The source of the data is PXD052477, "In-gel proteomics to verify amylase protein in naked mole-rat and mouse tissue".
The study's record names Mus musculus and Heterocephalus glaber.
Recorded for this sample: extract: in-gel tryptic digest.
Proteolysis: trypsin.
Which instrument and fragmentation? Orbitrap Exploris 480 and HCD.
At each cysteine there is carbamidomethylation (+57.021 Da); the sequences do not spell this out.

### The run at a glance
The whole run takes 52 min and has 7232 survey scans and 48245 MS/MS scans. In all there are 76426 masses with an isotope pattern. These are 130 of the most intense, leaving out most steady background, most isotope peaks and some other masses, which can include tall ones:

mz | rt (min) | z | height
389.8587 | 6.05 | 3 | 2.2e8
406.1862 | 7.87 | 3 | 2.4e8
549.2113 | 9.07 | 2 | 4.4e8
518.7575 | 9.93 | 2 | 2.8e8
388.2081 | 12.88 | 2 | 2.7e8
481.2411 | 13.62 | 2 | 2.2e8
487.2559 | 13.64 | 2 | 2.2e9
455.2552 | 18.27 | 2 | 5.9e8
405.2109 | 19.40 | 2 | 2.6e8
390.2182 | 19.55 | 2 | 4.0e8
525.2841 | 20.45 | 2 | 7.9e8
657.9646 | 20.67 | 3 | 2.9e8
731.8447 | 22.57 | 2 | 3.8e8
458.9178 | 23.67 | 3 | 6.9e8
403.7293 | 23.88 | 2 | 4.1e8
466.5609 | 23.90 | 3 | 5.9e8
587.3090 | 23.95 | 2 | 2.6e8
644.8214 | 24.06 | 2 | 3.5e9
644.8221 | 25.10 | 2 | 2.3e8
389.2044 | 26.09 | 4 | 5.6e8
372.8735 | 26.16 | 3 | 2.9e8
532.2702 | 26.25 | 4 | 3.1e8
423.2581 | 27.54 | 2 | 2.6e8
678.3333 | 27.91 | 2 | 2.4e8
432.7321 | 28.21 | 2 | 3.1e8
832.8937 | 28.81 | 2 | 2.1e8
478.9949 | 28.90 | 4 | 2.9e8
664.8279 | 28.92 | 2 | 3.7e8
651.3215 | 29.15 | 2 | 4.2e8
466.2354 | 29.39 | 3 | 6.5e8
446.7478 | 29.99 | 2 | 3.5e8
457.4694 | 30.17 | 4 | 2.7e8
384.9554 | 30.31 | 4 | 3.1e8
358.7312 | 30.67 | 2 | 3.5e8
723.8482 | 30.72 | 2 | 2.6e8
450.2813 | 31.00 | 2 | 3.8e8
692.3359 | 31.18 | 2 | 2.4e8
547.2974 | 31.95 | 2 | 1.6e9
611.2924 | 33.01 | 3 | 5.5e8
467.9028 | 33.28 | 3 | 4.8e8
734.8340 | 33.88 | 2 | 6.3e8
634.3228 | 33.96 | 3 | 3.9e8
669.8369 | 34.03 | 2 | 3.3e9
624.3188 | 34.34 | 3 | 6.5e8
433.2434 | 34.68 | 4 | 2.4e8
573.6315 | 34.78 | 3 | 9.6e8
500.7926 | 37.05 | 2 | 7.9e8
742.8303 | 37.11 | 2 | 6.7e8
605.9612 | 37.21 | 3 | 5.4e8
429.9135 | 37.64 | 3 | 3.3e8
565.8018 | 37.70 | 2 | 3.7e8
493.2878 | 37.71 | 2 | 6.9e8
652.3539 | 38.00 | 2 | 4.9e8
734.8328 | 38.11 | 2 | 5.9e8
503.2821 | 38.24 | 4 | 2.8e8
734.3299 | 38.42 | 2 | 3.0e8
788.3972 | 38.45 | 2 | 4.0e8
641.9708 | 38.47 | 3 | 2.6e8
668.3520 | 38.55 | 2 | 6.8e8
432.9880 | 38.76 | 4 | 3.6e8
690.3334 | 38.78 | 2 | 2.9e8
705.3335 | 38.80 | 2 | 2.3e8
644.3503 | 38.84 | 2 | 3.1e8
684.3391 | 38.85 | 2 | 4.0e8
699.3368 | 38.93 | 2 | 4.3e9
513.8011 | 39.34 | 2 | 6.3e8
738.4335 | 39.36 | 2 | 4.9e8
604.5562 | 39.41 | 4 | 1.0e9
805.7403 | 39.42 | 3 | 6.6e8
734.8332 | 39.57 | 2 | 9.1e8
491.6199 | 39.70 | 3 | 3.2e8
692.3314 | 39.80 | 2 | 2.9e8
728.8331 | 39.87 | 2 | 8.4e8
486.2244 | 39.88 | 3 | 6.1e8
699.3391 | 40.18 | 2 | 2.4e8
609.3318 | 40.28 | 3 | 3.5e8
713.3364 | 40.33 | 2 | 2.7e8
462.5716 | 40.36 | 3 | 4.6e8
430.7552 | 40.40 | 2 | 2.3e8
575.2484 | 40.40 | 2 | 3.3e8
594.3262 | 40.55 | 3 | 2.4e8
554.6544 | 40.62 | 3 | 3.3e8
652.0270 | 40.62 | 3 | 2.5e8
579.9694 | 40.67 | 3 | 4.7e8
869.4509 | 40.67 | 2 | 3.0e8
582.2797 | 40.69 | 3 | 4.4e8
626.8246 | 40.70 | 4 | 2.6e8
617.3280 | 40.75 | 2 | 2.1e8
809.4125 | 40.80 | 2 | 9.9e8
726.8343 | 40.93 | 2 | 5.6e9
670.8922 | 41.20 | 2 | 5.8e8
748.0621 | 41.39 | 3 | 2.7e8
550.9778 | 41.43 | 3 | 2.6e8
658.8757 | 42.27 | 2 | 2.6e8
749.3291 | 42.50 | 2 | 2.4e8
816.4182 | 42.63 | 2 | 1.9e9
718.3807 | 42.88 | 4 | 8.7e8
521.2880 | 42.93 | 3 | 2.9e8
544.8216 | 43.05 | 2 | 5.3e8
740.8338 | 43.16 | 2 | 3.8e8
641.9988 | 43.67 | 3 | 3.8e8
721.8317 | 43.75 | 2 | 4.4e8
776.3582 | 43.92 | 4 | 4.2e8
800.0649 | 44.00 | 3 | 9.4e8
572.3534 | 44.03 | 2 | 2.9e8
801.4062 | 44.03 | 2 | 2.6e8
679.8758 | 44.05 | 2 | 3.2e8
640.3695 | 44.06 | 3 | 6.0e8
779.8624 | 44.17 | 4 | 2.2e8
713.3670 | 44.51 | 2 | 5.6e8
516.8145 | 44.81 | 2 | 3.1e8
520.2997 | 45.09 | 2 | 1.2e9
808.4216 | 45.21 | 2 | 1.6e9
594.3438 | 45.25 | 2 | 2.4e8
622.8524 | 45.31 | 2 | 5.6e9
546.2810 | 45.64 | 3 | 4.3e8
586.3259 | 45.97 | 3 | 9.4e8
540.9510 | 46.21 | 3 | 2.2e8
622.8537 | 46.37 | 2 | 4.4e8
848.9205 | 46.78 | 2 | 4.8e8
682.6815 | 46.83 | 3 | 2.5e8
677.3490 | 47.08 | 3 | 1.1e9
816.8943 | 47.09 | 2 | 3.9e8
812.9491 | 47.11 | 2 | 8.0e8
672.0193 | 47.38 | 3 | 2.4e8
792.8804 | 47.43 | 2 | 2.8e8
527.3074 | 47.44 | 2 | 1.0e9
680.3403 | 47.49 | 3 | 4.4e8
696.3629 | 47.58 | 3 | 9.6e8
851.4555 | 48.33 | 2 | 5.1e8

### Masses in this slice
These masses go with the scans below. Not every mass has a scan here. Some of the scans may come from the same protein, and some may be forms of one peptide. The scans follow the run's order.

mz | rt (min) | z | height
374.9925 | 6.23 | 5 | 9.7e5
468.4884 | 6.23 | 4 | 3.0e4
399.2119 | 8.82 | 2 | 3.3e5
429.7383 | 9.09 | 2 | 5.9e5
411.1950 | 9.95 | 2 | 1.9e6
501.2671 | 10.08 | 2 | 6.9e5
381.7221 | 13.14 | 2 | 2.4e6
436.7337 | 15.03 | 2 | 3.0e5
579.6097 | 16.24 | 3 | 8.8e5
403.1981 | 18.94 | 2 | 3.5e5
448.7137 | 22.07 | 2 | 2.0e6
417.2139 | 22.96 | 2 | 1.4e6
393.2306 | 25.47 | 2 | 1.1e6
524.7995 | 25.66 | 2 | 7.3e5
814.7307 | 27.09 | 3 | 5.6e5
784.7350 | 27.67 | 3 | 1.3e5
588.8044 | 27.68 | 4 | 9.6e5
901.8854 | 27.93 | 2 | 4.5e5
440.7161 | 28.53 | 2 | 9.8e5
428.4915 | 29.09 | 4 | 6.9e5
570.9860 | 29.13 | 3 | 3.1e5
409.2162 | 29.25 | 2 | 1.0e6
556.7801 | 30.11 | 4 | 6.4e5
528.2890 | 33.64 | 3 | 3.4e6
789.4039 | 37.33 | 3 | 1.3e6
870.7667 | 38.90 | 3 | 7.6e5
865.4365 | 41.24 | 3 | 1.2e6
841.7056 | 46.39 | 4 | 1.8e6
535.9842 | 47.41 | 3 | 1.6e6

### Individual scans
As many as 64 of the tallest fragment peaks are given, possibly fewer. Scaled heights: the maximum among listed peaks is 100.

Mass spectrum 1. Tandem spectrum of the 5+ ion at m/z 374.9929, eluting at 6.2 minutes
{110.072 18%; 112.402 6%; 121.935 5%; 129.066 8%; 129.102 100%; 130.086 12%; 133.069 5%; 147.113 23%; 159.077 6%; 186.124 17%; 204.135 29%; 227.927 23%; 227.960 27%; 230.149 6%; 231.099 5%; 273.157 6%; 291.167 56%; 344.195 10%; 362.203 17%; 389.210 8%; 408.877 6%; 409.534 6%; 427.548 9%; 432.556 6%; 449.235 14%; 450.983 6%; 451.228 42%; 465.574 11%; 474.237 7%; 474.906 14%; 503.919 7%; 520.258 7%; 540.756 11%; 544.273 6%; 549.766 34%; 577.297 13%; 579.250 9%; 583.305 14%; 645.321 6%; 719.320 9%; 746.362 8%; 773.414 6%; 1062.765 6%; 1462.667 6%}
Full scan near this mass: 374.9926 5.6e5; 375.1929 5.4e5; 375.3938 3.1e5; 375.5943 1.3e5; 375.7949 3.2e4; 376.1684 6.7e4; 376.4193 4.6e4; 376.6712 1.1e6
Peptide candidates:
1. AGGKTETKPSAHEGASASGK: 99%
Source protein: G protein-regulated inducer of neurite outgrowth 1 isoform X1 (Gprin1, A0AAX6NT99, Heterocephalus glaber)
Fragment annotation:
| m/z | ion |
|---|---|
| 147.113 | y1 |
| 204.135 | y2 |
| 291.167 | y3 |
| 362.203 | y4 |
| 449.235 | y5 |
| 577.297 | y7 |
| 549.766 | y12 2+ |
| 129.066 | b2 |
| 544.273 | b6 |
| 645.321 | b7 |
| 773.414 | b8 |
| 583.305 | b12 2+ |
| 389.210 | b12 3+ |
| 451.228 | b14 3+ |
| 474.906 | b15 3+ |
| 503.919 | b16 3+ |
| 129.102 | y1-H2O |
| 130.086 | y1-NH3 |
| 186.124 | y2-H2O |
| 273.157 | y3-H2O |
| 344.195 | y4-H2O |
| 540.756 | y12-H2O 2+ |
| 746.362 | b16-H2O 2+ |
| 159.077 | int. SA |
| 230.149 | int. KT |
| 231.099 | int. TE |
| 579.250 | int. PSAHEG |
| 110.072 | imm. H |

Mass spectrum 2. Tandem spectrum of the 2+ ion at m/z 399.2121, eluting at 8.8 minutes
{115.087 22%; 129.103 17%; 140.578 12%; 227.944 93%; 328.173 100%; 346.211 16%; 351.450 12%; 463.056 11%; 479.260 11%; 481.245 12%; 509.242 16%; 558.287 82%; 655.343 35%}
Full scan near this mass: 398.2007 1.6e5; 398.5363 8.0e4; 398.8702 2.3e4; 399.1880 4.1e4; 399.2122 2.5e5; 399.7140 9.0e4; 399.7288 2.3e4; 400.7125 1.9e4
Peptide candidates:
1. AAPPDGAAK: 99%
Source protein: G protein-regulated inducer of neurite outgrowth 1 isoform X1 (Gprin1, A0AAX6NT99, Heterocephalus glaber)
Fragment annotation:
| m/z | ion |
|---|---|
| 346.211 | y4 |
| 558.287 | y6 |
| 655.343 | y7 |
| 328.173 | y7 2+ |
| 509.242 | b6 |
| 129.103 | y1-H2O |
| 115.087 | a2 |
| 481.245 | a6 |

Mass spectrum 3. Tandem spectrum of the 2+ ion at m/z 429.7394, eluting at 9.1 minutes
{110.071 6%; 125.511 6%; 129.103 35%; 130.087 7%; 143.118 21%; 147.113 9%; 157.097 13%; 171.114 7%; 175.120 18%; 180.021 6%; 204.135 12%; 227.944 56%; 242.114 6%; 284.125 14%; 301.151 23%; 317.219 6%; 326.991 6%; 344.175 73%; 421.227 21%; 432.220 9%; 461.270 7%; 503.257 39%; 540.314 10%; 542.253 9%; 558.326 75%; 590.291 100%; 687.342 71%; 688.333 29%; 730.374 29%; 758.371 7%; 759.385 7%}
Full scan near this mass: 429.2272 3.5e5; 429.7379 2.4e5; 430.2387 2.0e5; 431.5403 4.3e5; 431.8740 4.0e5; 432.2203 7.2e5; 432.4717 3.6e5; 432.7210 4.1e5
Peptide candidates:
1. KGDPGSLGK: 99%
Source protein: G protein-regulated inducer of neurite outgrowth 1 isoform X1 (Gprin1, A0AAX6NT99, Heterocephalus glaber)
Fragment annotation:
| m/z | ion |
|---|---|
| 147.113 | y1 |
| 204.135 | y2 |
| 317.219 | y3 |
| 461.270 | y5 |
| 558.326 | y6 |
| 730.374 | y8 |
| 301.151 | b3 |
| 542.253 | b6 |
| 129.103 | y1-H2O |
| 130.087 | y1-NH3 |
| 540.314 | y6-H2O |
| 284.125 | b3-NH3 |
| 421.227 | precursor-NH3 2+ |
| 242.114 | int. PGS |

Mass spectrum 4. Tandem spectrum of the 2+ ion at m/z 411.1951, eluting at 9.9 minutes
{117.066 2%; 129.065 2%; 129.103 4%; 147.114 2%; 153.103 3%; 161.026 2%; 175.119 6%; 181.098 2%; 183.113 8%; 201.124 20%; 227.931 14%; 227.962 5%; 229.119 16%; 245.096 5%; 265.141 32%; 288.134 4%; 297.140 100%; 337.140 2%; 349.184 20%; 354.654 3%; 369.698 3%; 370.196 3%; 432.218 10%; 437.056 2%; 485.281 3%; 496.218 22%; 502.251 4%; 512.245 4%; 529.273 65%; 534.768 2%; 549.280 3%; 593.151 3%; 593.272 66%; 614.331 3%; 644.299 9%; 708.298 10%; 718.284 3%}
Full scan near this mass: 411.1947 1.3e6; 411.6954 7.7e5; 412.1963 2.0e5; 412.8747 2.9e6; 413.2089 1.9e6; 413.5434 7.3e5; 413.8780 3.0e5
Peptide candidates:
1. IDPM[+15.9949]SSR: 98%
Source protein: G protein-regulated inducer of neurite outgrowth 1 isoform X1 (Gprin1, A0AAX6NT99, Heterocephalus glaber)
Fragment annotation:
| m/z | ion |
|---|---|
| 175.119 | y1 |
| 349.184 | y3 |
| 496.218 | y4 |
| 593.272 | y5 |
| 297.140 | y5 2+ |
| 708.298 | y6 |
| 354.654 | y6 2+ |
| 229.119 | b2 |
| 432.218 | y4-CH4SO |
| 529.273 | y5-CH4SO |
| 265.141 | y5-CH4SO 2+ |
| 288.134 | y5-H2O 2+ |
| 644.299 | y6-CH4SO |
| 201.124 | a2 |
| 245.096 | int. PM[+15.9949] |

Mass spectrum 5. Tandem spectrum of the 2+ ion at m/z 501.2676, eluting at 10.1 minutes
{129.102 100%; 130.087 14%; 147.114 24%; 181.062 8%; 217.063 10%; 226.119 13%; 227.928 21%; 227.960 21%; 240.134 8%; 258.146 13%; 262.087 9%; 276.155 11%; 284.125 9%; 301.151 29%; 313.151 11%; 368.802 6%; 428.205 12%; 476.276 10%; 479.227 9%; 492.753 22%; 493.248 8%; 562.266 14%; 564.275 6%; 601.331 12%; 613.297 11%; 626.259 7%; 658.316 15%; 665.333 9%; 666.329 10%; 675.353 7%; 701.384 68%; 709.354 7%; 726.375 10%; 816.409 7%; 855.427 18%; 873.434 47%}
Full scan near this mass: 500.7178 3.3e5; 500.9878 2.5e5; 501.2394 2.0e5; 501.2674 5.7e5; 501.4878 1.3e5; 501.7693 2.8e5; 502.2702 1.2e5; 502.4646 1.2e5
Peptide candidates:
1. KGDPQSLEK: 99%
Source protein: G protein-regulated inducer of neurite outgrowth 1 isoform X1 (Gprin1, A0AAX6NT99, Heterocephalus glaber)
Fragment annotation:
| m/z | ion |
|---|---|
| 147.114 | y1 |
| 276.155 | y2 |
| 476.276 | y4 |
| 701.384 | y6 |
| 816.409 | y7 |
| 873.434 | y8 |
| 301.151 | b3 |
| 613.297 | b6 |
| 726.375 | b7 |
| 855.427 | b8 |
| 129.102 | y1-H2O |
| 130.087 | y1-NH3 |
| 258.146 | y2-H2O |
| 284.125 | b3-NH3 |
| 709.354 | b7-NH3 |
| 492.753 | precursor-NH3 2+ |
| 226.119 | int. PQ |
| 313.151 | int. PQS |

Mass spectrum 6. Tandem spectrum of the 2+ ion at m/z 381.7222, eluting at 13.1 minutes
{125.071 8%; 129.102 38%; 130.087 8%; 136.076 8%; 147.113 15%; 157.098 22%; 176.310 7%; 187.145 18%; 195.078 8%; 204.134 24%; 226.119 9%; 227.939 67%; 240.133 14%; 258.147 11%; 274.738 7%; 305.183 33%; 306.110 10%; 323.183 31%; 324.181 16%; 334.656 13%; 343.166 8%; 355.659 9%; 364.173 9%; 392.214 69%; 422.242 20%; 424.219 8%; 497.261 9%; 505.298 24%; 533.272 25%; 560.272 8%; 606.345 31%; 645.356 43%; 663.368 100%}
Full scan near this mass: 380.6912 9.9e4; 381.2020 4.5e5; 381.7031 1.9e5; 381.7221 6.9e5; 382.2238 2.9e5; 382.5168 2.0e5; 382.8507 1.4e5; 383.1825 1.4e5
Peptide candidates:
1. VGTISTGK: 99%
Source protein: G protein-regulated inducer of neurite outgrowth 1 isoform X1 (Gprin1, A0AAX6NT99, Heterocephalus glaber)
Fragment annotation:
| m/z | ion |
|---|---|
| 147.113 | y1 |
| 204.134 | y2 |
| 305.183 | y3 |
| 392.214 | y4 |
| 505.298 | y5 |
| 606.345 | y6 |
| 663.368 | y7 |
| 157.098 | b2 |
| 258.147 | b3 |
| 130.087 | y1-NH3 |
| 645.356 | y7-H2O |
| 323.183 | y7-H2O 2+ |
| 240.133 | b3-H2O |
| 129.102 | a2 |

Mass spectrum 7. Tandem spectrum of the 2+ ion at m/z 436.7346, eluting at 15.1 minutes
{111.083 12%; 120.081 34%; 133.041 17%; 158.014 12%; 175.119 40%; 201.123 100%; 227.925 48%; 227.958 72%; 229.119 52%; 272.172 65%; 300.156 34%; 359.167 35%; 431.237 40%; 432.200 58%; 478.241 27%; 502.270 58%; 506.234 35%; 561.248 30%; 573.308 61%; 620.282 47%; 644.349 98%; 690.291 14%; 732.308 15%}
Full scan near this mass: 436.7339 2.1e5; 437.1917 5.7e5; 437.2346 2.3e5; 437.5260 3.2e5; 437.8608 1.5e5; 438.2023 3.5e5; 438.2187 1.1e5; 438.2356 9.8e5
Peptide candidates:
1. DLAAAGAQR: 99%
Source protein: G protein-regulated inducer of neurite outgrowth 1 isoform X1 (Gprin1, A0AAX6NT99, Heterocephalus glaber)
Fragment annotation:
| m/z | ion |
|---|---|
| 175.119 | y1 |
| 431.237 | y4 |
| 502.270 | y5 |
| 573.308 | y6 |
| 644.349 | y7 |
| 229.119 | b2 |
| 300.156 | b3 |
| 201.123 | a2 |
Probable second peptide in the scan: SRDFNEECPR (3+), giving y2 272.172, b3 359.167, y3 432.200, b4 506.234, y4 561.248, b5 620.282, y5 690.291

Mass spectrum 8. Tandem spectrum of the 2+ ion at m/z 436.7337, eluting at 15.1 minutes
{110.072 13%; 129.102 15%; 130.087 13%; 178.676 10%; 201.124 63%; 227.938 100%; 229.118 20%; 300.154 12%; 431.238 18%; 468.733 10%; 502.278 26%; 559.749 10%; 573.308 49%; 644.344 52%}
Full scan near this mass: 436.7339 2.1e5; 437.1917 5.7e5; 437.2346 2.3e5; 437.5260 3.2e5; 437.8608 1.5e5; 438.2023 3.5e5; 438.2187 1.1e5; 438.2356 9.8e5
The same precursor as scan 7 and at about the same time. The peaks in common include that scan's b2, b3, y4, y5, y6 and y7.
Peptide candidates:
1. DLAAAGAQR: 99%
Source protein: G protein-regulated inducer of neurite outgrowth 1 isoform X1 (Gprin1, A0AAX6NT99, Heterocephalus glaber)
Fragment annotation:
| m/z | ion |
|---|---|
| 431.238 | y4 |
| 502.278 | y5 |
| 573.308 | y6 |
| 644.344 | y7 |
| 229.118 | b2 |
| 300.154 | b3 |
| 201.124 | a2 |

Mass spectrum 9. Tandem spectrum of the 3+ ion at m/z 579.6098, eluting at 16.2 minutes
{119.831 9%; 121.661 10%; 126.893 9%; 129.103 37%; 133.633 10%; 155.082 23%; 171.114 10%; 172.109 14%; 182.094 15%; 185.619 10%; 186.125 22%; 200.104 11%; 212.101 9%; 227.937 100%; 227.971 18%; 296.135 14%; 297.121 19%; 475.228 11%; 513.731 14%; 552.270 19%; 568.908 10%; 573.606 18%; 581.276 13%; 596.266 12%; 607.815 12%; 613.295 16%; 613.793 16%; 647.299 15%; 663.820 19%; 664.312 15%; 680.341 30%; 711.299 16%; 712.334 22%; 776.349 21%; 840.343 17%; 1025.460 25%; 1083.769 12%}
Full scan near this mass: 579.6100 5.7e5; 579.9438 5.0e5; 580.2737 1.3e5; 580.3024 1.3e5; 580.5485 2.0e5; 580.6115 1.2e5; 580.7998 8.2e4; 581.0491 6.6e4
Peptide candidates:
1. QANPTSIGKEDAGSSM[+15.9949]K: 99%
Source protein: G protein-regulated inducer of neurite outgrowth 1 isoform X1 (Gprin1, A0AAX6NT99, Heterocephalus glaber)
Fragment annotation:
| m/z | ion |
|---|---|
| 596.266 | y6 |
| 711.299 | y7 |
| 840.343 | y8 |
| 1025.460 | y10 |
| 613.295 | y12 2+ |
| 663.820 | y13 2+ |
| 712.334 | y14 2+ |
| 475.228 | y14 3+ |
| 200.104 | b2 |
| 129.103 | y1-H2O |
| 647.299 | y7-CH4SO |
| 776.349 | y8-CH4SO |
| 680.341 | y14-CH4SO 2+ |
| 182.094 | b2-H2O |
| 296.135 | b3-H2O |
| 297.121 | b3-NH3 |
| 581.276 | b6-H2O |
| 172.109 | a2 |
| 573.606 | precursor-H2O 3+ |
| 613.793 | y12 2+ isotope |

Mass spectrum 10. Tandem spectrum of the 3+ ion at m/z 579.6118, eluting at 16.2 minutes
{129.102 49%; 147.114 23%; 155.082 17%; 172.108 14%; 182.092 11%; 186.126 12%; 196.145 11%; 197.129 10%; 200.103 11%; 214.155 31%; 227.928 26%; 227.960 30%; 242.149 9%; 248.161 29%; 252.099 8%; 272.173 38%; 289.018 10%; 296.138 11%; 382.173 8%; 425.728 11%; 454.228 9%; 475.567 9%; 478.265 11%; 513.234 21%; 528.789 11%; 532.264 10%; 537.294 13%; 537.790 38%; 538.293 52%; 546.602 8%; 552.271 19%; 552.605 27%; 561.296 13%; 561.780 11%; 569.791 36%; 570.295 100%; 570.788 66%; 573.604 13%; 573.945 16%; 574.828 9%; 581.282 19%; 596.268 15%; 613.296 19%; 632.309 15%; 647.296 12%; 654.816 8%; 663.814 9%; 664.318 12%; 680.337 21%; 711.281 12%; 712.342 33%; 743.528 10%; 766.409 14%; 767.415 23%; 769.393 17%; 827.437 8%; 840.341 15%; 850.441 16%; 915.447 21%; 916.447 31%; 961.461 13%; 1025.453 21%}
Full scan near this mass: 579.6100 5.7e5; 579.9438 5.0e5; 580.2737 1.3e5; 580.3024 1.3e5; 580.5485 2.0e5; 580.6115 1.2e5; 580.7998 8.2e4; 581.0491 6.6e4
The same precursor as scan 9 and at about the same time. The peaks in common include that scan's b2, y6, y8, y10, y12 2+, y13 2+ and y14 2+.
Peptide candidates:
1. QANPTSIGKEDAGSSM[+15.9949]K: 99%
Source protein: G protein-regulated inducer of neurite outgrowth 1 isoform X1 (Gprin1, A0AAX6NT99, Heterocephalus glaber)
Fragment annotation:
| m/z | ion |
|---|---|
| 147.114 | y1 |
| 596.268 | y6 |
| 840.341 | y8 |
| 1025.453 | y10 |
| 513.234 | y10 2+ |
| 613.296 | y12 2+ |
| 663.814 | y13 2+ |
| 712.342 | y14 2+ |
| 200.103 | b2 |
| 769.393 | b8 |
| 129.102 | y1-H2O |
| 647.296 | y7-CH4SO |
| 961.461 | y10-CH4SO |
| 654.816 | y13-H2O 2+ |
| 680.337 | y14-CH4SO 2+ |
| 182.092 | b2-H2O |
| 296.138 | b3-H2O |
| 172.108 | a2 |
| 573.604 | precursor-H2O 3+ |
| 573.945 | precursor-NH3 3+ |
| 664.318 | y13 2+ isotope |

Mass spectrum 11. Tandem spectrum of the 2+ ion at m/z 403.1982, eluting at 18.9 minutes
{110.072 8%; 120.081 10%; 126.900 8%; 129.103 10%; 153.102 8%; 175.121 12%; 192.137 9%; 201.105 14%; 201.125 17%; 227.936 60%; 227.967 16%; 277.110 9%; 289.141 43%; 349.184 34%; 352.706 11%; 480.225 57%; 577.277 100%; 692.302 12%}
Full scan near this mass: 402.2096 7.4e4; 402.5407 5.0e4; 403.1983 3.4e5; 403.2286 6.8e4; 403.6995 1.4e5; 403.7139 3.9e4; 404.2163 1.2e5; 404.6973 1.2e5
Relative to scan 4, the neutral mass is about 15.99 Da lighter. Recurring here: scan 4's y1 and y3. Shifted by that mass, divided by the ion's charge: scan 4's y4 to 480.225, y5 to 577.277, y5 2+ to 289.141, y6 to 692.302.
Peptide candidates:
1. IDPMSSR: 99%
Source protein: G protein-regulated inducer of neurite outgrowth 1 isoform X1 (Gprin1, A0AAX6NT99, Heterocephalus glaber)
Fragment annotation:
| m/z | ion |
|---|---|
| 175.121 | y1 |
| 349.184 | y3 |
| 480.225 | y4 |
| 577.277 | y5 |
| 289.141 | y5 2+ |
| 692.302 | y6 |
| 201.125 | a2 |

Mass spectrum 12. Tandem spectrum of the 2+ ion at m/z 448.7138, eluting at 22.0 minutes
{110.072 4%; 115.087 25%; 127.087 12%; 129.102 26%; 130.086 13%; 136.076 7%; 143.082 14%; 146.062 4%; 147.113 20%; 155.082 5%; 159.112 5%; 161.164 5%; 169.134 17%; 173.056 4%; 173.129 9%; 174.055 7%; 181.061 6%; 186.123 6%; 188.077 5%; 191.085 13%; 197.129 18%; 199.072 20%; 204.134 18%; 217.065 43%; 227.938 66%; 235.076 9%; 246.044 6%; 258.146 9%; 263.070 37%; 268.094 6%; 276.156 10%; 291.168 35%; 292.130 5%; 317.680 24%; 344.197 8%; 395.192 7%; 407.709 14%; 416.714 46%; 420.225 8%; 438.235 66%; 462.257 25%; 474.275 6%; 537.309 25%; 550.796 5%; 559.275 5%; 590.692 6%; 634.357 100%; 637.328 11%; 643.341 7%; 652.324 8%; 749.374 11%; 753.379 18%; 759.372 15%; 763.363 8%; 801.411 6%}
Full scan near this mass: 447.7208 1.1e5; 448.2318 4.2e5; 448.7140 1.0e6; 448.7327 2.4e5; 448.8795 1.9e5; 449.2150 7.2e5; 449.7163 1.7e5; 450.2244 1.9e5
Peptide candidates:
1. M[+15.9949]DPVFSGK: 99%
Source protein: G protein-regulated inducer of neurite outgrowth 1 isoform X1 (Gprin1, A0AAX6NT99, Heterocephalus glaber)
Fragment annotation:
| m/z | ion |
|---|---|
| 147.113 | y1 |
| 204.134 | y2 |
| 291.168 | y3 |
| 438.235 | y4 |
| 537.309 | y5 |
| 634.357 | y6 |
| 317.680 | y6 2+ |
| 749.374 | y7 |
| 263.070 | b2 |
| 129.102 | y1-H2O |
| 130.086 | y1-NH3 |
| 186.123 | y2-H2O |
| 420.225 | y4-H2O |
| 199.072 | b2-CH4SO |
| 395.192 | b4-CH4SO |
| 235.076 | a2 |
| 416.714 | precursor-CH4SO 2+ |
| 292.130 | int. FSG |
| 344.197 | int. PVF |

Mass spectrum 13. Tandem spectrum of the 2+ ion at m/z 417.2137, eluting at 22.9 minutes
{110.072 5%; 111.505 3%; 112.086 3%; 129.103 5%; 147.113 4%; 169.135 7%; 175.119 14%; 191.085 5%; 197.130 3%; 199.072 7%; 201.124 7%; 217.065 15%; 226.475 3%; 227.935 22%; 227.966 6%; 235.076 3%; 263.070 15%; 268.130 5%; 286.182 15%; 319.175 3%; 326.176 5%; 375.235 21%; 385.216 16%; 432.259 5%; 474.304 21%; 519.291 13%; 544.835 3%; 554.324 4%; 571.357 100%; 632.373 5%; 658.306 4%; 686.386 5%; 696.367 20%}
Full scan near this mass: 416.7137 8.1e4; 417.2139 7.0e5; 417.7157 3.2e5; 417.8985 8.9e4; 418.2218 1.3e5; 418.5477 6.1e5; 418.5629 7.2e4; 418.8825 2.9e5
Peptide candidates:
1. M[+15.9949]DPVSLR: 99%
Source protein: G protein-regulated inducer of neurite outgrowth 1 isoform X1 (Gprin1, A0AAX6NT99, Heterocephalus glaber)
Fragment annotation:
| m/z | ion |
|---|---|
| 175.119 | y1 |
| 375.235 | y3 |
| 474.304 | y4 |
| 571.357 | y5 |
| 286.182 | y5 2+ |
| 686.386 | y6 |
| 263.070 | b2 |
| 199.072 | b2-CH4SO |
| 235.076 | a2 |
| 385.216 | precursor-CH4SO 2+ |
| 169.135 | int. PV-CO |
| 197.130 | int. PV |
| 201.124 | int. SL |
| 112.086 | imm. R-NH3 |

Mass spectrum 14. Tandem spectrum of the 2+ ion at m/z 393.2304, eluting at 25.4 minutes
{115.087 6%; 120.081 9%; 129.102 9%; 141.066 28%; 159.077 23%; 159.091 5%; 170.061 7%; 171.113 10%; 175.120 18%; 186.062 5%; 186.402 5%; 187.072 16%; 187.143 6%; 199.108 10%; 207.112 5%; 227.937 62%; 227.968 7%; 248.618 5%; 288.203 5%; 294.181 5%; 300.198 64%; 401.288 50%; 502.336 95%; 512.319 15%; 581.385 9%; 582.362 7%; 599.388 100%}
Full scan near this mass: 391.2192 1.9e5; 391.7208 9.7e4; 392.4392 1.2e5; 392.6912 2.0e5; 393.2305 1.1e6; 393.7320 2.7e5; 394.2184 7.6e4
Peptide candidates:
1. ADPTLIR: 99%
Source protein: G protein-regulated inducer of neurite outgrowth 1 isoform X1 (Gprin1, A0AAX6NT99, Heterocephalus glaber)
Fragment annotation:
| m/z | ion |
|---|---|
| 175.120 | y1 |
| 288.203 | y2 |
| 401.288 | y3 |
| 502.336 | y4 |
| 599.388 | y5 |
| 300.198 | y5 2+ |
| 187.072 | b2 |
| 582.362 | y5-NH3 |
| 159.077 | a2 |
| 171.113 | int. PT-CO |
| 199.108 | int. PT |

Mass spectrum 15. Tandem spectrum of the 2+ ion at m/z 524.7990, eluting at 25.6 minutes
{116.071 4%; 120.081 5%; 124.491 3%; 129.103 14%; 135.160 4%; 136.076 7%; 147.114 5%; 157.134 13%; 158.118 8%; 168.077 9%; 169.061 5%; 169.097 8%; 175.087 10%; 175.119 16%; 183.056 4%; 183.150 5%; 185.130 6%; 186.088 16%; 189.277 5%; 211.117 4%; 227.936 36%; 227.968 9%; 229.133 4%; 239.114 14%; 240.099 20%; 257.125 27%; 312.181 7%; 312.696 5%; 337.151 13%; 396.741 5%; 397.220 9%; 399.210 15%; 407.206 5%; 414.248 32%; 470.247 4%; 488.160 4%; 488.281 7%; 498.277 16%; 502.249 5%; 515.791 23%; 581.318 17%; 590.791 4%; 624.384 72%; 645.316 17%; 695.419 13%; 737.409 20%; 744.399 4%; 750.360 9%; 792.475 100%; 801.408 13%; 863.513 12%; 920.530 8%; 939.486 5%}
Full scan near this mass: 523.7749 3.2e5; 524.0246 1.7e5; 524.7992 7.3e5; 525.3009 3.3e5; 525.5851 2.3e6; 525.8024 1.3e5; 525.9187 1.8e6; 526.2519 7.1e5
Peptide candidates:
1. QGAPAPLPAAR: 99%
Source protein: G protein-regulated inducer of neurite outgrowth 1 isoform X1 (Gprin1, A0AAX6NT99, Heterocephalus glaber)
Fragment annotation:
| m/z | ion |
|---|---|
| 175.119 | y1 |
| 414.248 | y4 |
| 624.384 | y6 |
| 312.696 | y6 2+ |
| 695.419 | y7 |
| 792.475 | y8 |
| 396.741 | y8 2+ |
| 863.513 | y9 |
| 920.530 | y10 |
| 186.088 | b2 |
| 257.125 | b3 |
| 397.220 | y4-NH3 |
| 168.077 | b2-H2O |
| 169.061 | b2-NH3 |
| 239.114 | b3-H2O |
| 240.099 | b3-NH3 |
| 337.151 | b4-NH3 |
| 407.206 | b5-H2O |
| 229.133 | a3 |
| 515.791 | precursor-H2O 2+ |
| 169.097 | int. AP |

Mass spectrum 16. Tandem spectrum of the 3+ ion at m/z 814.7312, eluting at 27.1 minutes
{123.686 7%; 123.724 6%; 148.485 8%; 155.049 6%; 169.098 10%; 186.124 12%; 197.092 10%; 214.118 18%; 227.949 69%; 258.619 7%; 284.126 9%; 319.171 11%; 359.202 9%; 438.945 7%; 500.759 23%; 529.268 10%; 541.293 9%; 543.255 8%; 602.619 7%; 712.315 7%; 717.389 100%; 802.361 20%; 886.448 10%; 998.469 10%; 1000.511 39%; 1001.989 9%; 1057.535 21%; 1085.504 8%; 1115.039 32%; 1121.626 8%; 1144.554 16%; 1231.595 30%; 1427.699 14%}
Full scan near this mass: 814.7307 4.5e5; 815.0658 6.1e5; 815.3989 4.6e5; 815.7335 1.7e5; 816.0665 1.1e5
Peptide candidates:
1. VNPESSGKTDPVSSGPGEPTSLGSR: 90%
Source protein: G protein-regulated inducer of neurite outgrowth 1 isoform X1 (Gprin1, A0AAX6NT99, Heterocephalus glaber)
Fragment annotation:
| m/z | ion |
|---|---|
| 319.171 | y3 |
| 717.389 | y7 |
| 359.202 | y7 2+ |
| 1000.511 | y10 |
| 500.759 | y10 2+ |
| 1057.535 | y11 |
| 529.268 | y11 2+ |
| 1144.554 | y12 |
| 1231.595 | y13 |
| 1427.699 | y15 |
| 886.448 | y18 2+ |
| 1001.989 | y21 2+ |
| 1115.039 | y23 2+ |
| 214.118 | b2 |
| 197.092 | b2-NH3 |
| 186.124 | a2 |
| 284.126 | int. PGE |

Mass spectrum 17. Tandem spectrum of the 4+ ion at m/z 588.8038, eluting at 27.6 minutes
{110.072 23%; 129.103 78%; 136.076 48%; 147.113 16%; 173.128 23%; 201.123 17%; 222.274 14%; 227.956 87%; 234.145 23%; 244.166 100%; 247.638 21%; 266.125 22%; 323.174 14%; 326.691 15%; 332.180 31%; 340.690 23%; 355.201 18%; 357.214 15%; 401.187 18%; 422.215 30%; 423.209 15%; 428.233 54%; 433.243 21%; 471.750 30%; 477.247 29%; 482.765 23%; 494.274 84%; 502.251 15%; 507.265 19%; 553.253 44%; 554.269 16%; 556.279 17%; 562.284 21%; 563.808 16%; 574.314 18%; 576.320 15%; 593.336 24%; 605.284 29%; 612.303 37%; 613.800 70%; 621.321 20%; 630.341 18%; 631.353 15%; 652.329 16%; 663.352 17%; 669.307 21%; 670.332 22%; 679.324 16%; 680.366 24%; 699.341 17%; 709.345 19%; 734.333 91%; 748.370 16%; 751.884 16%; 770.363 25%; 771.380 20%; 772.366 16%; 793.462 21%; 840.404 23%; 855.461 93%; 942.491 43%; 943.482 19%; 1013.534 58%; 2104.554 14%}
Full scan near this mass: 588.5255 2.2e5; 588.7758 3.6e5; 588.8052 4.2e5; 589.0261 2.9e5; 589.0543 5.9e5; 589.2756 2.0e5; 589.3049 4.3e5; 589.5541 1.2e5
Peptide candidates:
1. KIDHVSLGNM[+15.9949]DLASPQKEEPK: 99%
Source protein: G protein-regulated inducer of neurite outgrowth 1 isoform X1 (Gprin1, A0AAX6NT99, Heterocephalus glaber)
Fragment annotation:
| m/z | ion |
|---|---|
| 147.113 | y1 |
| 244.166 | y2 |
| 502.251 | y4 |
| 630.341 | y5 |
| 855.461 | y7 |
| 428.233 | y7 2+ |
| 942.491 | y8 |
| 471.750 | y8 2+ |
| 1013.534 | y9 |
| 507.265 | y9 2+ |
| 563.808 | y10 2+ |
| 621.321 | y11 2+ |
| 357.214 | b3 |
| 494.274 | b4 |
| 247.638 | b4 2+ |
| 593.336 | b5 |
| 680.366 | b6 |
| 340.690 | b6 2+ |
| 793.462 | b7 |
| 482.765 | b9 2+ |
| 556.279 | b10 2+ |
| 613.800 | b11 2+ |
| 670.332 | b12 2+ |
| 129.103 | y1-H2O |
| 355.201 | y3-H2O |
| 771.380 | y14-H2O 2+ |
| 477.247 | b4-NH3 |
| 576.320 | b5-NH3 |
| 663.352 | b6-NH3 |
| 332.180 | b6-NH3 2+ |
| 605.284 | b11-NH3 2+ |
| 173.128 | int. SL-CO |
| 201.123 | int. SL |
| 612.303 | int. PQKEE |
| 110.072 | imm. H |
Probable second peptide in the scan: HQGVMVGMGQKDSYVGDEAQSK (4+), giving y2 234.145, b2 266.125, b4 422.215, y4 433.243, b5 553.253, y5 562.284, b6 652.329, b7 709.345, y7 734.333

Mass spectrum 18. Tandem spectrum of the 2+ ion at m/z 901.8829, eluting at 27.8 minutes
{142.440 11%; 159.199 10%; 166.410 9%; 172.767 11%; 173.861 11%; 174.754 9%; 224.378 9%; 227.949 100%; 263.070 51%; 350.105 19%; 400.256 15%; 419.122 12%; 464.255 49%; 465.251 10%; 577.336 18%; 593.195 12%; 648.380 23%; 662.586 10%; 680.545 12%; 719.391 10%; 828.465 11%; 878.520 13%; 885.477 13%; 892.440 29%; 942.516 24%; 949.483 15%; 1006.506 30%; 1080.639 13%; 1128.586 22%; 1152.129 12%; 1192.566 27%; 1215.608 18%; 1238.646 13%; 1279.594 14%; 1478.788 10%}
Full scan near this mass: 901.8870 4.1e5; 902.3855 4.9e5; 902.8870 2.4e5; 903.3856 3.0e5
Peptide candidates:
1. M[+15.9949]DSSSSGEGGPMAIGM[+31.9898]IK: 20%
2. M[+15.9949]DSSSSGEGGPM[+31.9898]AIGMIK: 20%
Source protein: G protein-regulated inducer of neurite outgrowth 1 isoform X1 (Gprin1, A0AAX6NT99, Heterocephalus glaber), if the peptide is right
Fragment annotation for the leading candidate:
| m/z | ion |
|---|---|
| 949.483 | y9 |
| 1006.506 | y10 |
| 1192.566 | y12 |
| 1279.594 | y13 |
| 263.070 | b2 |
| 350.105 | b3 |
| 419.122 | b4-H2O |
| 593.195 | b6-H2O |

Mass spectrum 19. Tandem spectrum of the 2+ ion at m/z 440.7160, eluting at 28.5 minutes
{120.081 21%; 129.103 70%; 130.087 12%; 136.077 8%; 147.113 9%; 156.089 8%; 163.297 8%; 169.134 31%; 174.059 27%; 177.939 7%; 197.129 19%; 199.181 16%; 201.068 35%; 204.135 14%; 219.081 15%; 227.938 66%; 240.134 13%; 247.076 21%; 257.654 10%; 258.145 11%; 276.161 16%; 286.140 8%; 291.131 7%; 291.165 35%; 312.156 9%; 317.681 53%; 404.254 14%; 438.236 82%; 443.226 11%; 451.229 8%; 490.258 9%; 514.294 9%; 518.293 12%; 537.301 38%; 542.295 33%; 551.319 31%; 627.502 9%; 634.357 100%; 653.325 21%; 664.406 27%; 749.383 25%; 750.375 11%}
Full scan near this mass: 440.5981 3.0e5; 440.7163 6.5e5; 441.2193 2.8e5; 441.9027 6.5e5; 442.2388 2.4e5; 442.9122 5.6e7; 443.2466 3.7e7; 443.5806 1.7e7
Compared with scan 12, the neutral mass is about 16.00 Da lighter. The peaks in common include that scan's y1, y2, y3, y4, y5, y6, y6 2+ and y7. Moved by the same mass: scan 12's b2 to 247.076.
Peptide candidates:
1. MDPVFSGK: 99%
Source protein: G protein-regulated inducer of neurite outgrowth 1 isoform X1 (Gprin1, A0AAX6NT99, Heterocephalus glaber)
Fragment annotation:
| m/z | ion |
|---|---|
| 147.113 | y1 |
| 204.135 | y2 |
| 291.165 | y3 |
| 438.236 | y4 |
| 537.301 | y5 |
| 634.357 | y6 |
| 317.681 | y6 2+ |
| 749.383 | y7 |
| 247.076 | b2 |
| 129.103 | y1-H2O |
| 130.087 | y1-NH3 |
| 219.081 | a2 |
| 169.134 | int. PV-CO |
| 197.129 | int. PV |
| 312.156 | int. DPV |
| 120.081 | imm. F |
Probable second peptide in the scan: GAKEGVILFKEK (3+), giving y3 404.254, b5 443.226, b6 542.295, y4 551.319, y5 664.406

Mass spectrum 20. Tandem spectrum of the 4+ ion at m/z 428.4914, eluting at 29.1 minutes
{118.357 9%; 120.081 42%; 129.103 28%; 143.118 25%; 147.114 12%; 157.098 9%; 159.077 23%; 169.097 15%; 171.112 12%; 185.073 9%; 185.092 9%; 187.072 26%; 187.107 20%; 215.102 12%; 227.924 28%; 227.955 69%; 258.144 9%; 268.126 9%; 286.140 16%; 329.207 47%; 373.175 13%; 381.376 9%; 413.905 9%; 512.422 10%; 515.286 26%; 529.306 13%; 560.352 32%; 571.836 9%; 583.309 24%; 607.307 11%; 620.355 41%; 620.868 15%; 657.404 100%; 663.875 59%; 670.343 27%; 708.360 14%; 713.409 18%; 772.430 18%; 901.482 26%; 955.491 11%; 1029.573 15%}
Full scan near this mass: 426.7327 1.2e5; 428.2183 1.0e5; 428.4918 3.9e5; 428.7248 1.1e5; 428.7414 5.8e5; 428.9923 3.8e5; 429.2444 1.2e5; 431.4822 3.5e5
Peptide candidates:
1. VDAVSPLKEDPGSLRK: 99%
Source protein: G protein-regulated inducer of neurite outgrowth 1 isoform X1 (Gprin1, A0AAX6NT99, Heterocephalus glaber)
Fragment annotation:
| m/z | ion |
|---|---|
| 147.114 | y1 |
| 560.352 | y5 |
| 657.404 | y6 |
| 329.207 | y6 2+ |
| 772.430 | y7 |
| 258.144 | y7 3+ |
| 901.482 | y8 |
| 1029.573 | y9 |
| 515.286 | y9 2+ |
| 571.836 | y10 2+ |
| 620.355 | y11 2+ |
| 413.905 | y11 3+ |
| 663.875 | y12 2+ |
| 713.409 | y13 2+ |
| 215.102 | b2 |
| 286.140 | b3 |
| 129.103 | y1-H2O |
| 268.126 | b3-H2O |
| 187.107 | a2 |
| 143.118 | int. AV-CO |
| 157.098 | int. SP-CO |
| 159.077 | int. DA-CO |
| 171.112 | int. AV |
| 185.092 | int. SP |
| 187.072 | int. DA |
| 373.175 | int. KED |
| 583.309 | int. PLKED |

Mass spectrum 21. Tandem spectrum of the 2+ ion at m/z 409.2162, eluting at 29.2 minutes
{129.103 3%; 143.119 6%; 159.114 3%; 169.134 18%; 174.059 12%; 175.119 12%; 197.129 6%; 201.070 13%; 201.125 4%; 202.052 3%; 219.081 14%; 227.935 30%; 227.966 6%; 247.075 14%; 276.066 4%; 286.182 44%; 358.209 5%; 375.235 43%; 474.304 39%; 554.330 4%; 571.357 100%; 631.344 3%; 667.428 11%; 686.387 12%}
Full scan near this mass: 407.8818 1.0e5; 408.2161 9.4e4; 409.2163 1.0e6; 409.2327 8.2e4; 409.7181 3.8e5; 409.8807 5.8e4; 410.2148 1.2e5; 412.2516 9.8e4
Relative to scan 13, the neutral mass is about 16.00 Da lighter. Recurring here: that scan's y1, y3, y4, y5, y5 2+ and y6. Moved by the same mass: scan 13's b2 to 247.075.
Peptide candidates:
1. MDPVSLR: 99%
Source protein: G protein-regulated inducer of neurite outgrowth 1 isoform X1 (Gprin1, A0AAX6NT99, Heterocephalus glaber)
Fragment annotation:
| m/z | ion |
|---|---|
| 175.119 | y1 |
| 375.235 | y3 |
| 474.304 | y4 |
| 571.357 | y5 |
| 286.182 | y5 2+ |
| 686.387 | y6 |
| 247.075 | b2 |
| 358.209 | y3-NH3 |
| 554.330 | y5-NH3 |
| 219.081 | a2 |
| 169.134 | int. PV-CO |
| 197.129 | int. PV |
| 201.125 | int. SL |

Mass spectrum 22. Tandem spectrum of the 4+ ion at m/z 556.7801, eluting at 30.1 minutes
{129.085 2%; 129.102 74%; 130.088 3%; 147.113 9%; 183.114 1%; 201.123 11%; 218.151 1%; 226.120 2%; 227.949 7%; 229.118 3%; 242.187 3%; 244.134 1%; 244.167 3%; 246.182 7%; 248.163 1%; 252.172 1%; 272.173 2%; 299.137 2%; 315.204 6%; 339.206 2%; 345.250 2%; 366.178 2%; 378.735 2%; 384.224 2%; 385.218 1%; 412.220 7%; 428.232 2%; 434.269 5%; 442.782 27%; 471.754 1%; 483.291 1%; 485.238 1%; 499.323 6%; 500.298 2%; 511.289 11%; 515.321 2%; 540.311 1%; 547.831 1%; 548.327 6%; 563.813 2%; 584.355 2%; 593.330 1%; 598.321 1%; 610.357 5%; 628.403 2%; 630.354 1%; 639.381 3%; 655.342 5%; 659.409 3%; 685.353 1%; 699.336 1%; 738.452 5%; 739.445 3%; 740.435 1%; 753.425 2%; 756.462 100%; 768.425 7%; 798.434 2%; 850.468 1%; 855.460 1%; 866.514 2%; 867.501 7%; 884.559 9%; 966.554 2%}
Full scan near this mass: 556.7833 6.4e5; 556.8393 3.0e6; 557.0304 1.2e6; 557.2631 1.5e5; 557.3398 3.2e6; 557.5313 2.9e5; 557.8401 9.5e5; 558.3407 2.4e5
Compared with scan 17, the neutral mass is about 128.09 Da lighter. Shared peaks include that scan's y1, y2, y5, y7, y7 2+, y8 2+ and y10 2+. Shifted by that mass: scan 17's b3 to 229.118 (b2 here), b4 to 366.178 (b3 here).
Peptide candidates:
1. IDHVSLGNM[+15.9949]DLASPQKEEPK: 90%
Source protein: G protein-regulated inducer of neurite outgrowth 1 isoform X1 (Gprin1, A0AAX6NT99, Heterocephalus glaber)
Fragment annotation:
| m/z | ion |
|---|---|
| 147.113 | y1 |
| 244.167 | y2 |
| 630.354 | y5 |
| 855.460 | y7 |
| 428.232 | y7 2+ |
| 471.754 | y8 2+ |
| 563.813 | y10 2+ |
| 229.118 | b2 |
| 366.178 | b3 |
| 129.102 | y1-H2O |
| 130.088 | y1-NH3 |
| 201.123 | a2 |

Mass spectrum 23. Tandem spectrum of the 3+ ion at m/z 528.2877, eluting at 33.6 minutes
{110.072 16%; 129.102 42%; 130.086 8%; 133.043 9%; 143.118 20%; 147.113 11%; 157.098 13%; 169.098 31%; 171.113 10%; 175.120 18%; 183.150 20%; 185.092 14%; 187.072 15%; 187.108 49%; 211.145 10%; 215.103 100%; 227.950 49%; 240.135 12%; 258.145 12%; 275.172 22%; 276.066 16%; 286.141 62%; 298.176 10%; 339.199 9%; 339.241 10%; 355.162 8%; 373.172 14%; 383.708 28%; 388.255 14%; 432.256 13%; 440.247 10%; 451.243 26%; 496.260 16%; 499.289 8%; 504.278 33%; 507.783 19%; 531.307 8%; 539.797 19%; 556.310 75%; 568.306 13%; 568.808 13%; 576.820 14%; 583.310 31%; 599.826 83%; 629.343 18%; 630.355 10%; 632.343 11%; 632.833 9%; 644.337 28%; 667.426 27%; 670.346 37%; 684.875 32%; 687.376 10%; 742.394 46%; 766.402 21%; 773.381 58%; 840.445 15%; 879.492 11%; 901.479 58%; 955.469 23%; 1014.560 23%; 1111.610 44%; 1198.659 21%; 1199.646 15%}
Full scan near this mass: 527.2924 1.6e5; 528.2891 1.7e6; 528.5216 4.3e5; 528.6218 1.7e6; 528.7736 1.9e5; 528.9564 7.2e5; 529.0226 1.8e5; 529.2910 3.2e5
Against scan 20, the neutral mass is about 128.10 Da lighter. Shared peaks include that scan's b2 and b3. Shifted by that mass, divided by the ion's charge: scan 20's y5 to 432.256 (y4 here), y7 to 644.337 (y6 here), y8 to 773.381 (y7 here), y9 to 901.479 (y8 here), y9 2+ to 451.243 (y8 2+ here).
Peptide candidates:
1. VDAVSPLKEDPGSLR: 99%
Source protein: G protein-regulated inducer of neurite outgrowth 1 isoform X1 (Gprin1, A0AAX6NT99, Heterocephalus glaber)
Fragment annotation:
| m/z | ion |
|---|---|
| 175.120 | y1 |
| 432.256 | y4 |
| 644.337 | y6 |
| 773.381 | y7 |
| 901.479 | y8 |
| 451.243 | y8 2+ |
| 1014.560 | y9 |
| 507.783 | y9 2+ |
| 1111.610 | y10 |
| 556.310 | y10 2+ |
| 599.826 | y11 2+ |
| 684.875 | y13 2+ |
| 742.394 | y14 2+ |
| 215.103 | b2 |
| 286.141 | b3 |
| 187.108 | a2 |
| 258.145 | a3 |
| 143.118 | int. AV-CO |
| 157.098 | int. SP-CO |
| 171.113 | int. AV |
| 183.150 | int. PL-CO |
| 185.092 | int. SP |
| 187.072 | int. DA |
| 211.145 | int. PL |
| 298.176 | int. SPL |
| 339.241 | int. PLK |
| 355.162 | int. KED-H2O |
| 373.172 | int. KED |
| 583.310 | int. PLKED |

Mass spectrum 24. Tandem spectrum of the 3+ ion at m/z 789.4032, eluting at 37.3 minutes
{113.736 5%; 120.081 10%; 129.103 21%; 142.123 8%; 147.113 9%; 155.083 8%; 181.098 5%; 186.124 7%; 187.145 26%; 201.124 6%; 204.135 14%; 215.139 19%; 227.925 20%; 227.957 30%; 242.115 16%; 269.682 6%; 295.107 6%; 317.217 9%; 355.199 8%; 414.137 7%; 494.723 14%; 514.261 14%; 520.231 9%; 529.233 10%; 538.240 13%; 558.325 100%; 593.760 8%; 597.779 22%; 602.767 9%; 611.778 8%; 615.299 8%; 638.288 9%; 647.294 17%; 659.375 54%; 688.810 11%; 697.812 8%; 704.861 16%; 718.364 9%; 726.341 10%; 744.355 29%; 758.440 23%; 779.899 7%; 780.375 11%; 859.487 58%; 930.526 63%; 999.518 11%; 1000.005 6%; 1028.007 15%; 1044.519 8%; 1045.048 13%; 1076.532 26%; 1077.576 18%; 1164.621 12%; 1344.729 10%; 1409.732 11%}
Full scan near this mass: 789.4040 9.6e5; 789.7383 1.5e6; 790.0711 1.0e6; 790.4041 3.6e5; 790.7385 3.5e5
Peptide candidates:
1. LTPGSSGKTEPM[+15.9949]SFATVTPGSLGK: 99%
Source protein: G protein-regulated inducer of neurite outgrowth 1 isoform X1 (Gprin1, A0AAX6NT99, Heterocephalus glaber)
Fragment annotation:
| m/z | ion |
|---|---|
| 147.113 | y1 |
| 204.135 | y2 |
| 317.217 | y3 |
| 558.325 | y6 |
| 659.375 | y7 |
| 758.440 | y8 |
| 859.487 | y9 |
| 930.526 | y10 |
| 1164.621 | y12 |
| 704.861 | y14 2+ |
| 1028.007 | y21 2+ |
| 1076.532 | y22 2+ |
| 215.139 | b2 |
| 129.103 | y1-H2O |
| 186.124 | y2-H2O |
| 187.145 | a2 |
| 155.083 | int. PG |
| 201.124 | int. TV |
| 242.115 | int. PGS |
| 355.199 | int. VTPG |
| 514.261 | int. PGSSGK |
| 120.081 | imm. F |

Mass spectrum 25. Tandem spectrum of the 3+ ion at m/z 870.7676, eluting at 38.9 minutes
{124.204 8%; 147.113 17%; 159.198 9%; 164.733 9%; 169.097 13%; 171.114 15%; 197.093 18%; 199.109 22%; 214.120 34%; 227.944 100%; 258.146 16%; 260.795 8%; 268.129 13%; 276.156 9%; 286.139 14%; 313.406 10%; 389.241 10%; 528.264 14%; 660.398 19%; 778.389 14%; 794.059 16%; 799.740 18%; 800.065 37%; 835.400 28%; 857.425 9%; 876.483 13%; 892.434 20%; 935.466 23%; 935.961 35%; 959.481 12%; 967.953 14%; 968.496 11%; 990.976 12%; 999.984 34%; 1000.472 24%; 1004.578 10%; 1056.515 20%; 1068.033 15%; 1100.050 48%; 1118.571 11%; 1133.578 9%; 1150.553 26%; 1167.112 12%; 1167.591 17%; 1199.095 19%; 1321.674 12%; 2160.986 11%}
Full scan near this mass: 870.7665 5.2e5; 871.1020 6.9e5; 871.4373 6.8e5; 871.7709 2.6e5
Peptide candidates:
1. VNPTSLESINSM[+15.9949]STEKTDSALLEK: 99%
Source protein: G protein-regulated inducer of neurite outgrowth 1 isoform X1 (Gprin1, A0AAX6NT99, Heterocephalus glaber)
Fragment annotation:
| m/z | ion |
|---|---|
| 147.113 | y1 |
| 276.156 | y2 |
| 389.241 | y3 |
| 660.398 | y6 |
| 876.483 | y8 |
| 1004.578 | y9 |
| 1321.674 | y12 |
| 778.389 | y14 2+ |
| 835.400 | y15 2+ |
| 935.466 | y17 2+ |
| 999.984 | y18 2+ |
| 1056.515 | y19 2+ |
| 1100.050 | y20 2+ |
| 1150.553 | y21 2+ |
| 1199.095 | y22 2+ |
| 214.120 | b2 |
| 258.146 | y2-H2O |
| 990.976 | y18-H2O 2+ |
| 1118.571 | y21-CH4SO 2+ |
| 197.093 | b2-NH3 |
| 171.114 | int. PT-CO |
| 199.109 | int. PT |
| 268.129 | int. PTS-H2O |
| 286.139 | int. PTS |
| 935.961 | y17 2+ isotope |

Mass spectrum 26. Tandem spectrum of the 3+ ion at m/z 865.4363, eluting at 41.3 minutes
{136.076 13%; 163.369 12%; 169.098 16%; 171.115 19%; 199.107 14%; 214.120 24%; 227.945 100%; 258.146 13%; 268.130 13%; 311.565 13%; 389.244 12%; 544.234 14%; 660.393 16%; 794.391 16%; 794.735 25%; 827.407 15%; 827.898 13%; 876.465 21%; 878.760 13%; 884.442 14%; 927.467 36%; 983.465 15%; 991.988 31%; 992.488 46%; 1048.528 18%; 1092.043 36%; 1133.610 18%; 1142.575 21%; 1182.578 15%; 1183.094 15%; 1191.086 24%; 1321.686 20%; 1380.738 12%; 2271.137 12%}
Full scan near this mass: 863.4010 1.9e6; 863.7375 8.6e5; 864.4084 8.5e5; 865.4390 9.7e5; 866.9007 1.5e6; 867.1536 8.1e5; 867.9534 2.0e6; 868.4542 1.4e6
Compared with scan 25, the neutral mass is about 15.99 Da lighter. The peaks in common include that scan's b2, y3, y6, y8 and y12. Moved by the same mass, divided by the ion's charge: scan 25's y15 2+ to 827.407, y17 2+ to 927.467, y18 2+ to 991.988, y19 2+ to 1048.528, y20 2+ to 1092.043.
Peptide candidates:
1. VNPTSLESINSMSTEKTDSALLEK: 99%
Source protein: G protein-regulated inducer of neurite outgrowth 1 isoform X1 (Gprin1, A0AAX6NT99, Heterocephalus glaber)
Fragment annotation:
| m/z | ion |
|---|---|
| 389.244 | y3 |
| 660.393 | y6 |
| 876.465 | y8 |
| 1133.610 | y10 |
| 1321.686 | y12 |
| 827.407 | y15 2+ |
| 927.467 | y17 2+ |
| 991.988 | y18 2+ |
| 1048.528 | y19 2+ |
| 1092.043 | y20 2+ |
| 1191.086 | y22 2+ |
| 214.120 | b2 |
| 1142.575 | b11 |
| 258.146 | y2-H2O |
| 983.465 | y18-NH3 2+ |
| 1182.578 | y22-NH3 2+ |
| 171.115 | int. PT-CO |
| 199.107 | int. PT |
| 992.488 | y18 2+ isotope |

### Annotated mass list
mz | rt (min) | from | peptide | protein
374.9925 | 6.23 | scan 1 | AGGKTETKPSAHEGASASGK | Gprin1
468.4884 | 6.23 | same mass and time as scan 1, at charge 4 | AGGKTETKPSAHEGASASGK | Gprin1
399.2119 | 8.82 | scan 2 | AAPPDGAAK | Gprin1
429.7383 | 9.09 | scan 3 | KGDPGSLGK | Gprin1
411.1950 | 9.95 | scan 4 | IDPM[+15.9949]SSR | Gprin1
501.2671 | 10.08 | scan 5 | KGDPQSLEK | Gprin1
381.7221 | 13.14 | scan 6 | VGTISTGK | Gprin1
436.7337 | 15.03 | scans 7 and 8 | DLAAAGAQR | Gprin1
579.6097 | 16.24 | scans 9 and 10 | QANPTSIGKEDAGSSM[+15.9949]K | Gprin1
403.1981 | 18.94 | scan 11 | IDPMSSR | Gprin1
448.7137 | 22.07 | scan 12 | M[+15.9949]DPVFSGK | Gprin1
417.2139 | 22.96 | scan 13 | M[+15.9949]DPVSLR | Gprin1
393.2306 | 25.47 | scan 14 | ADPTLIR | Gprin1
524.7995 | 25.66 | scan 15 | QGAPAPLPAAR | Gprin1
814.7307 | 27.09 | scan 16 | VNPESSGKTDPVSSGPGEPTSLGSR | Gprin1
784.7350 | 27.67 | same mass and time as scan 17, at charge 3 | KIDHVSLGNM[+15.9949]DLASPQKEEPK | Gprin1
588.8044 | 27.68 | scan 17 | KIDHVSLGNM[+15.9949]DLASPQKEEPK | Gprin1
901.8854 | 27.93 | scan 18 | M[+15.9949]DSSSSGEGGPMAIGM[+31.9898]IK (only a guess) | Gprin1, if the peptide is right
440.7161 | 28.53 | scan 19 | MDPVFSGK | Gprin1
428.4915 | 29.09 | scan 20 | VDAVSPLKEDPGSLRK | Gprin1
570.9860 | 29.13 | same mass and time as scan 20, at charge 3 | VDAVSPLKEDPGSLRK | Gprin1
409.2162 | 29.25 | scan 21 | MDPVSLR | Gprin1
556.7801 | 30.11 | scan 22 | IDHVSLGNM[+15.9949]DLASPQKEEPK | Gprin1
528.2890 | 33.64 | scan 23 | VDAVSPLKEDPGSLR | Gprin1
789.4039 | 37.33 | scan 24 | LTPGSSGKTEPM[+15.9949]SFATVTPGSLGK | Gprin1
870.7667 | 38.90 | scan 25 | VNPTSLESINSM[+15.9949]STEKTDSALLEK | Gprin1
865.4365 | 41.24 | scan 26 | VNPTSLESINSMSTEKTDSALLEK | Gprin1
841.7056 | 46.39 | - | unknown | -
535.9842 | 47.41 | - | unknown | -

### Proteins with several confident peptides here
- Scans 1, 2, 3, 4, 5, 6, 7, 8, 9, 10, 11, 12, 13, 14, 15, 16, 17, 19, 20, 21, 22, 23, 24, 25 and 26: 19 peptides of G protein-regulated inducer of neurite outgrowth 1 isoform X1 (Gprin1, A0AAX6NT99, Heterocephalus glaber). These scans cover residues 156-179, 197-212, 221-256, 269-276, 293-340, 397-404, 421-427, 482-506, 521-529, 619-638, 747-755, 940-950 and 961-969 of its 996 residues. Scan 18 may belong here too.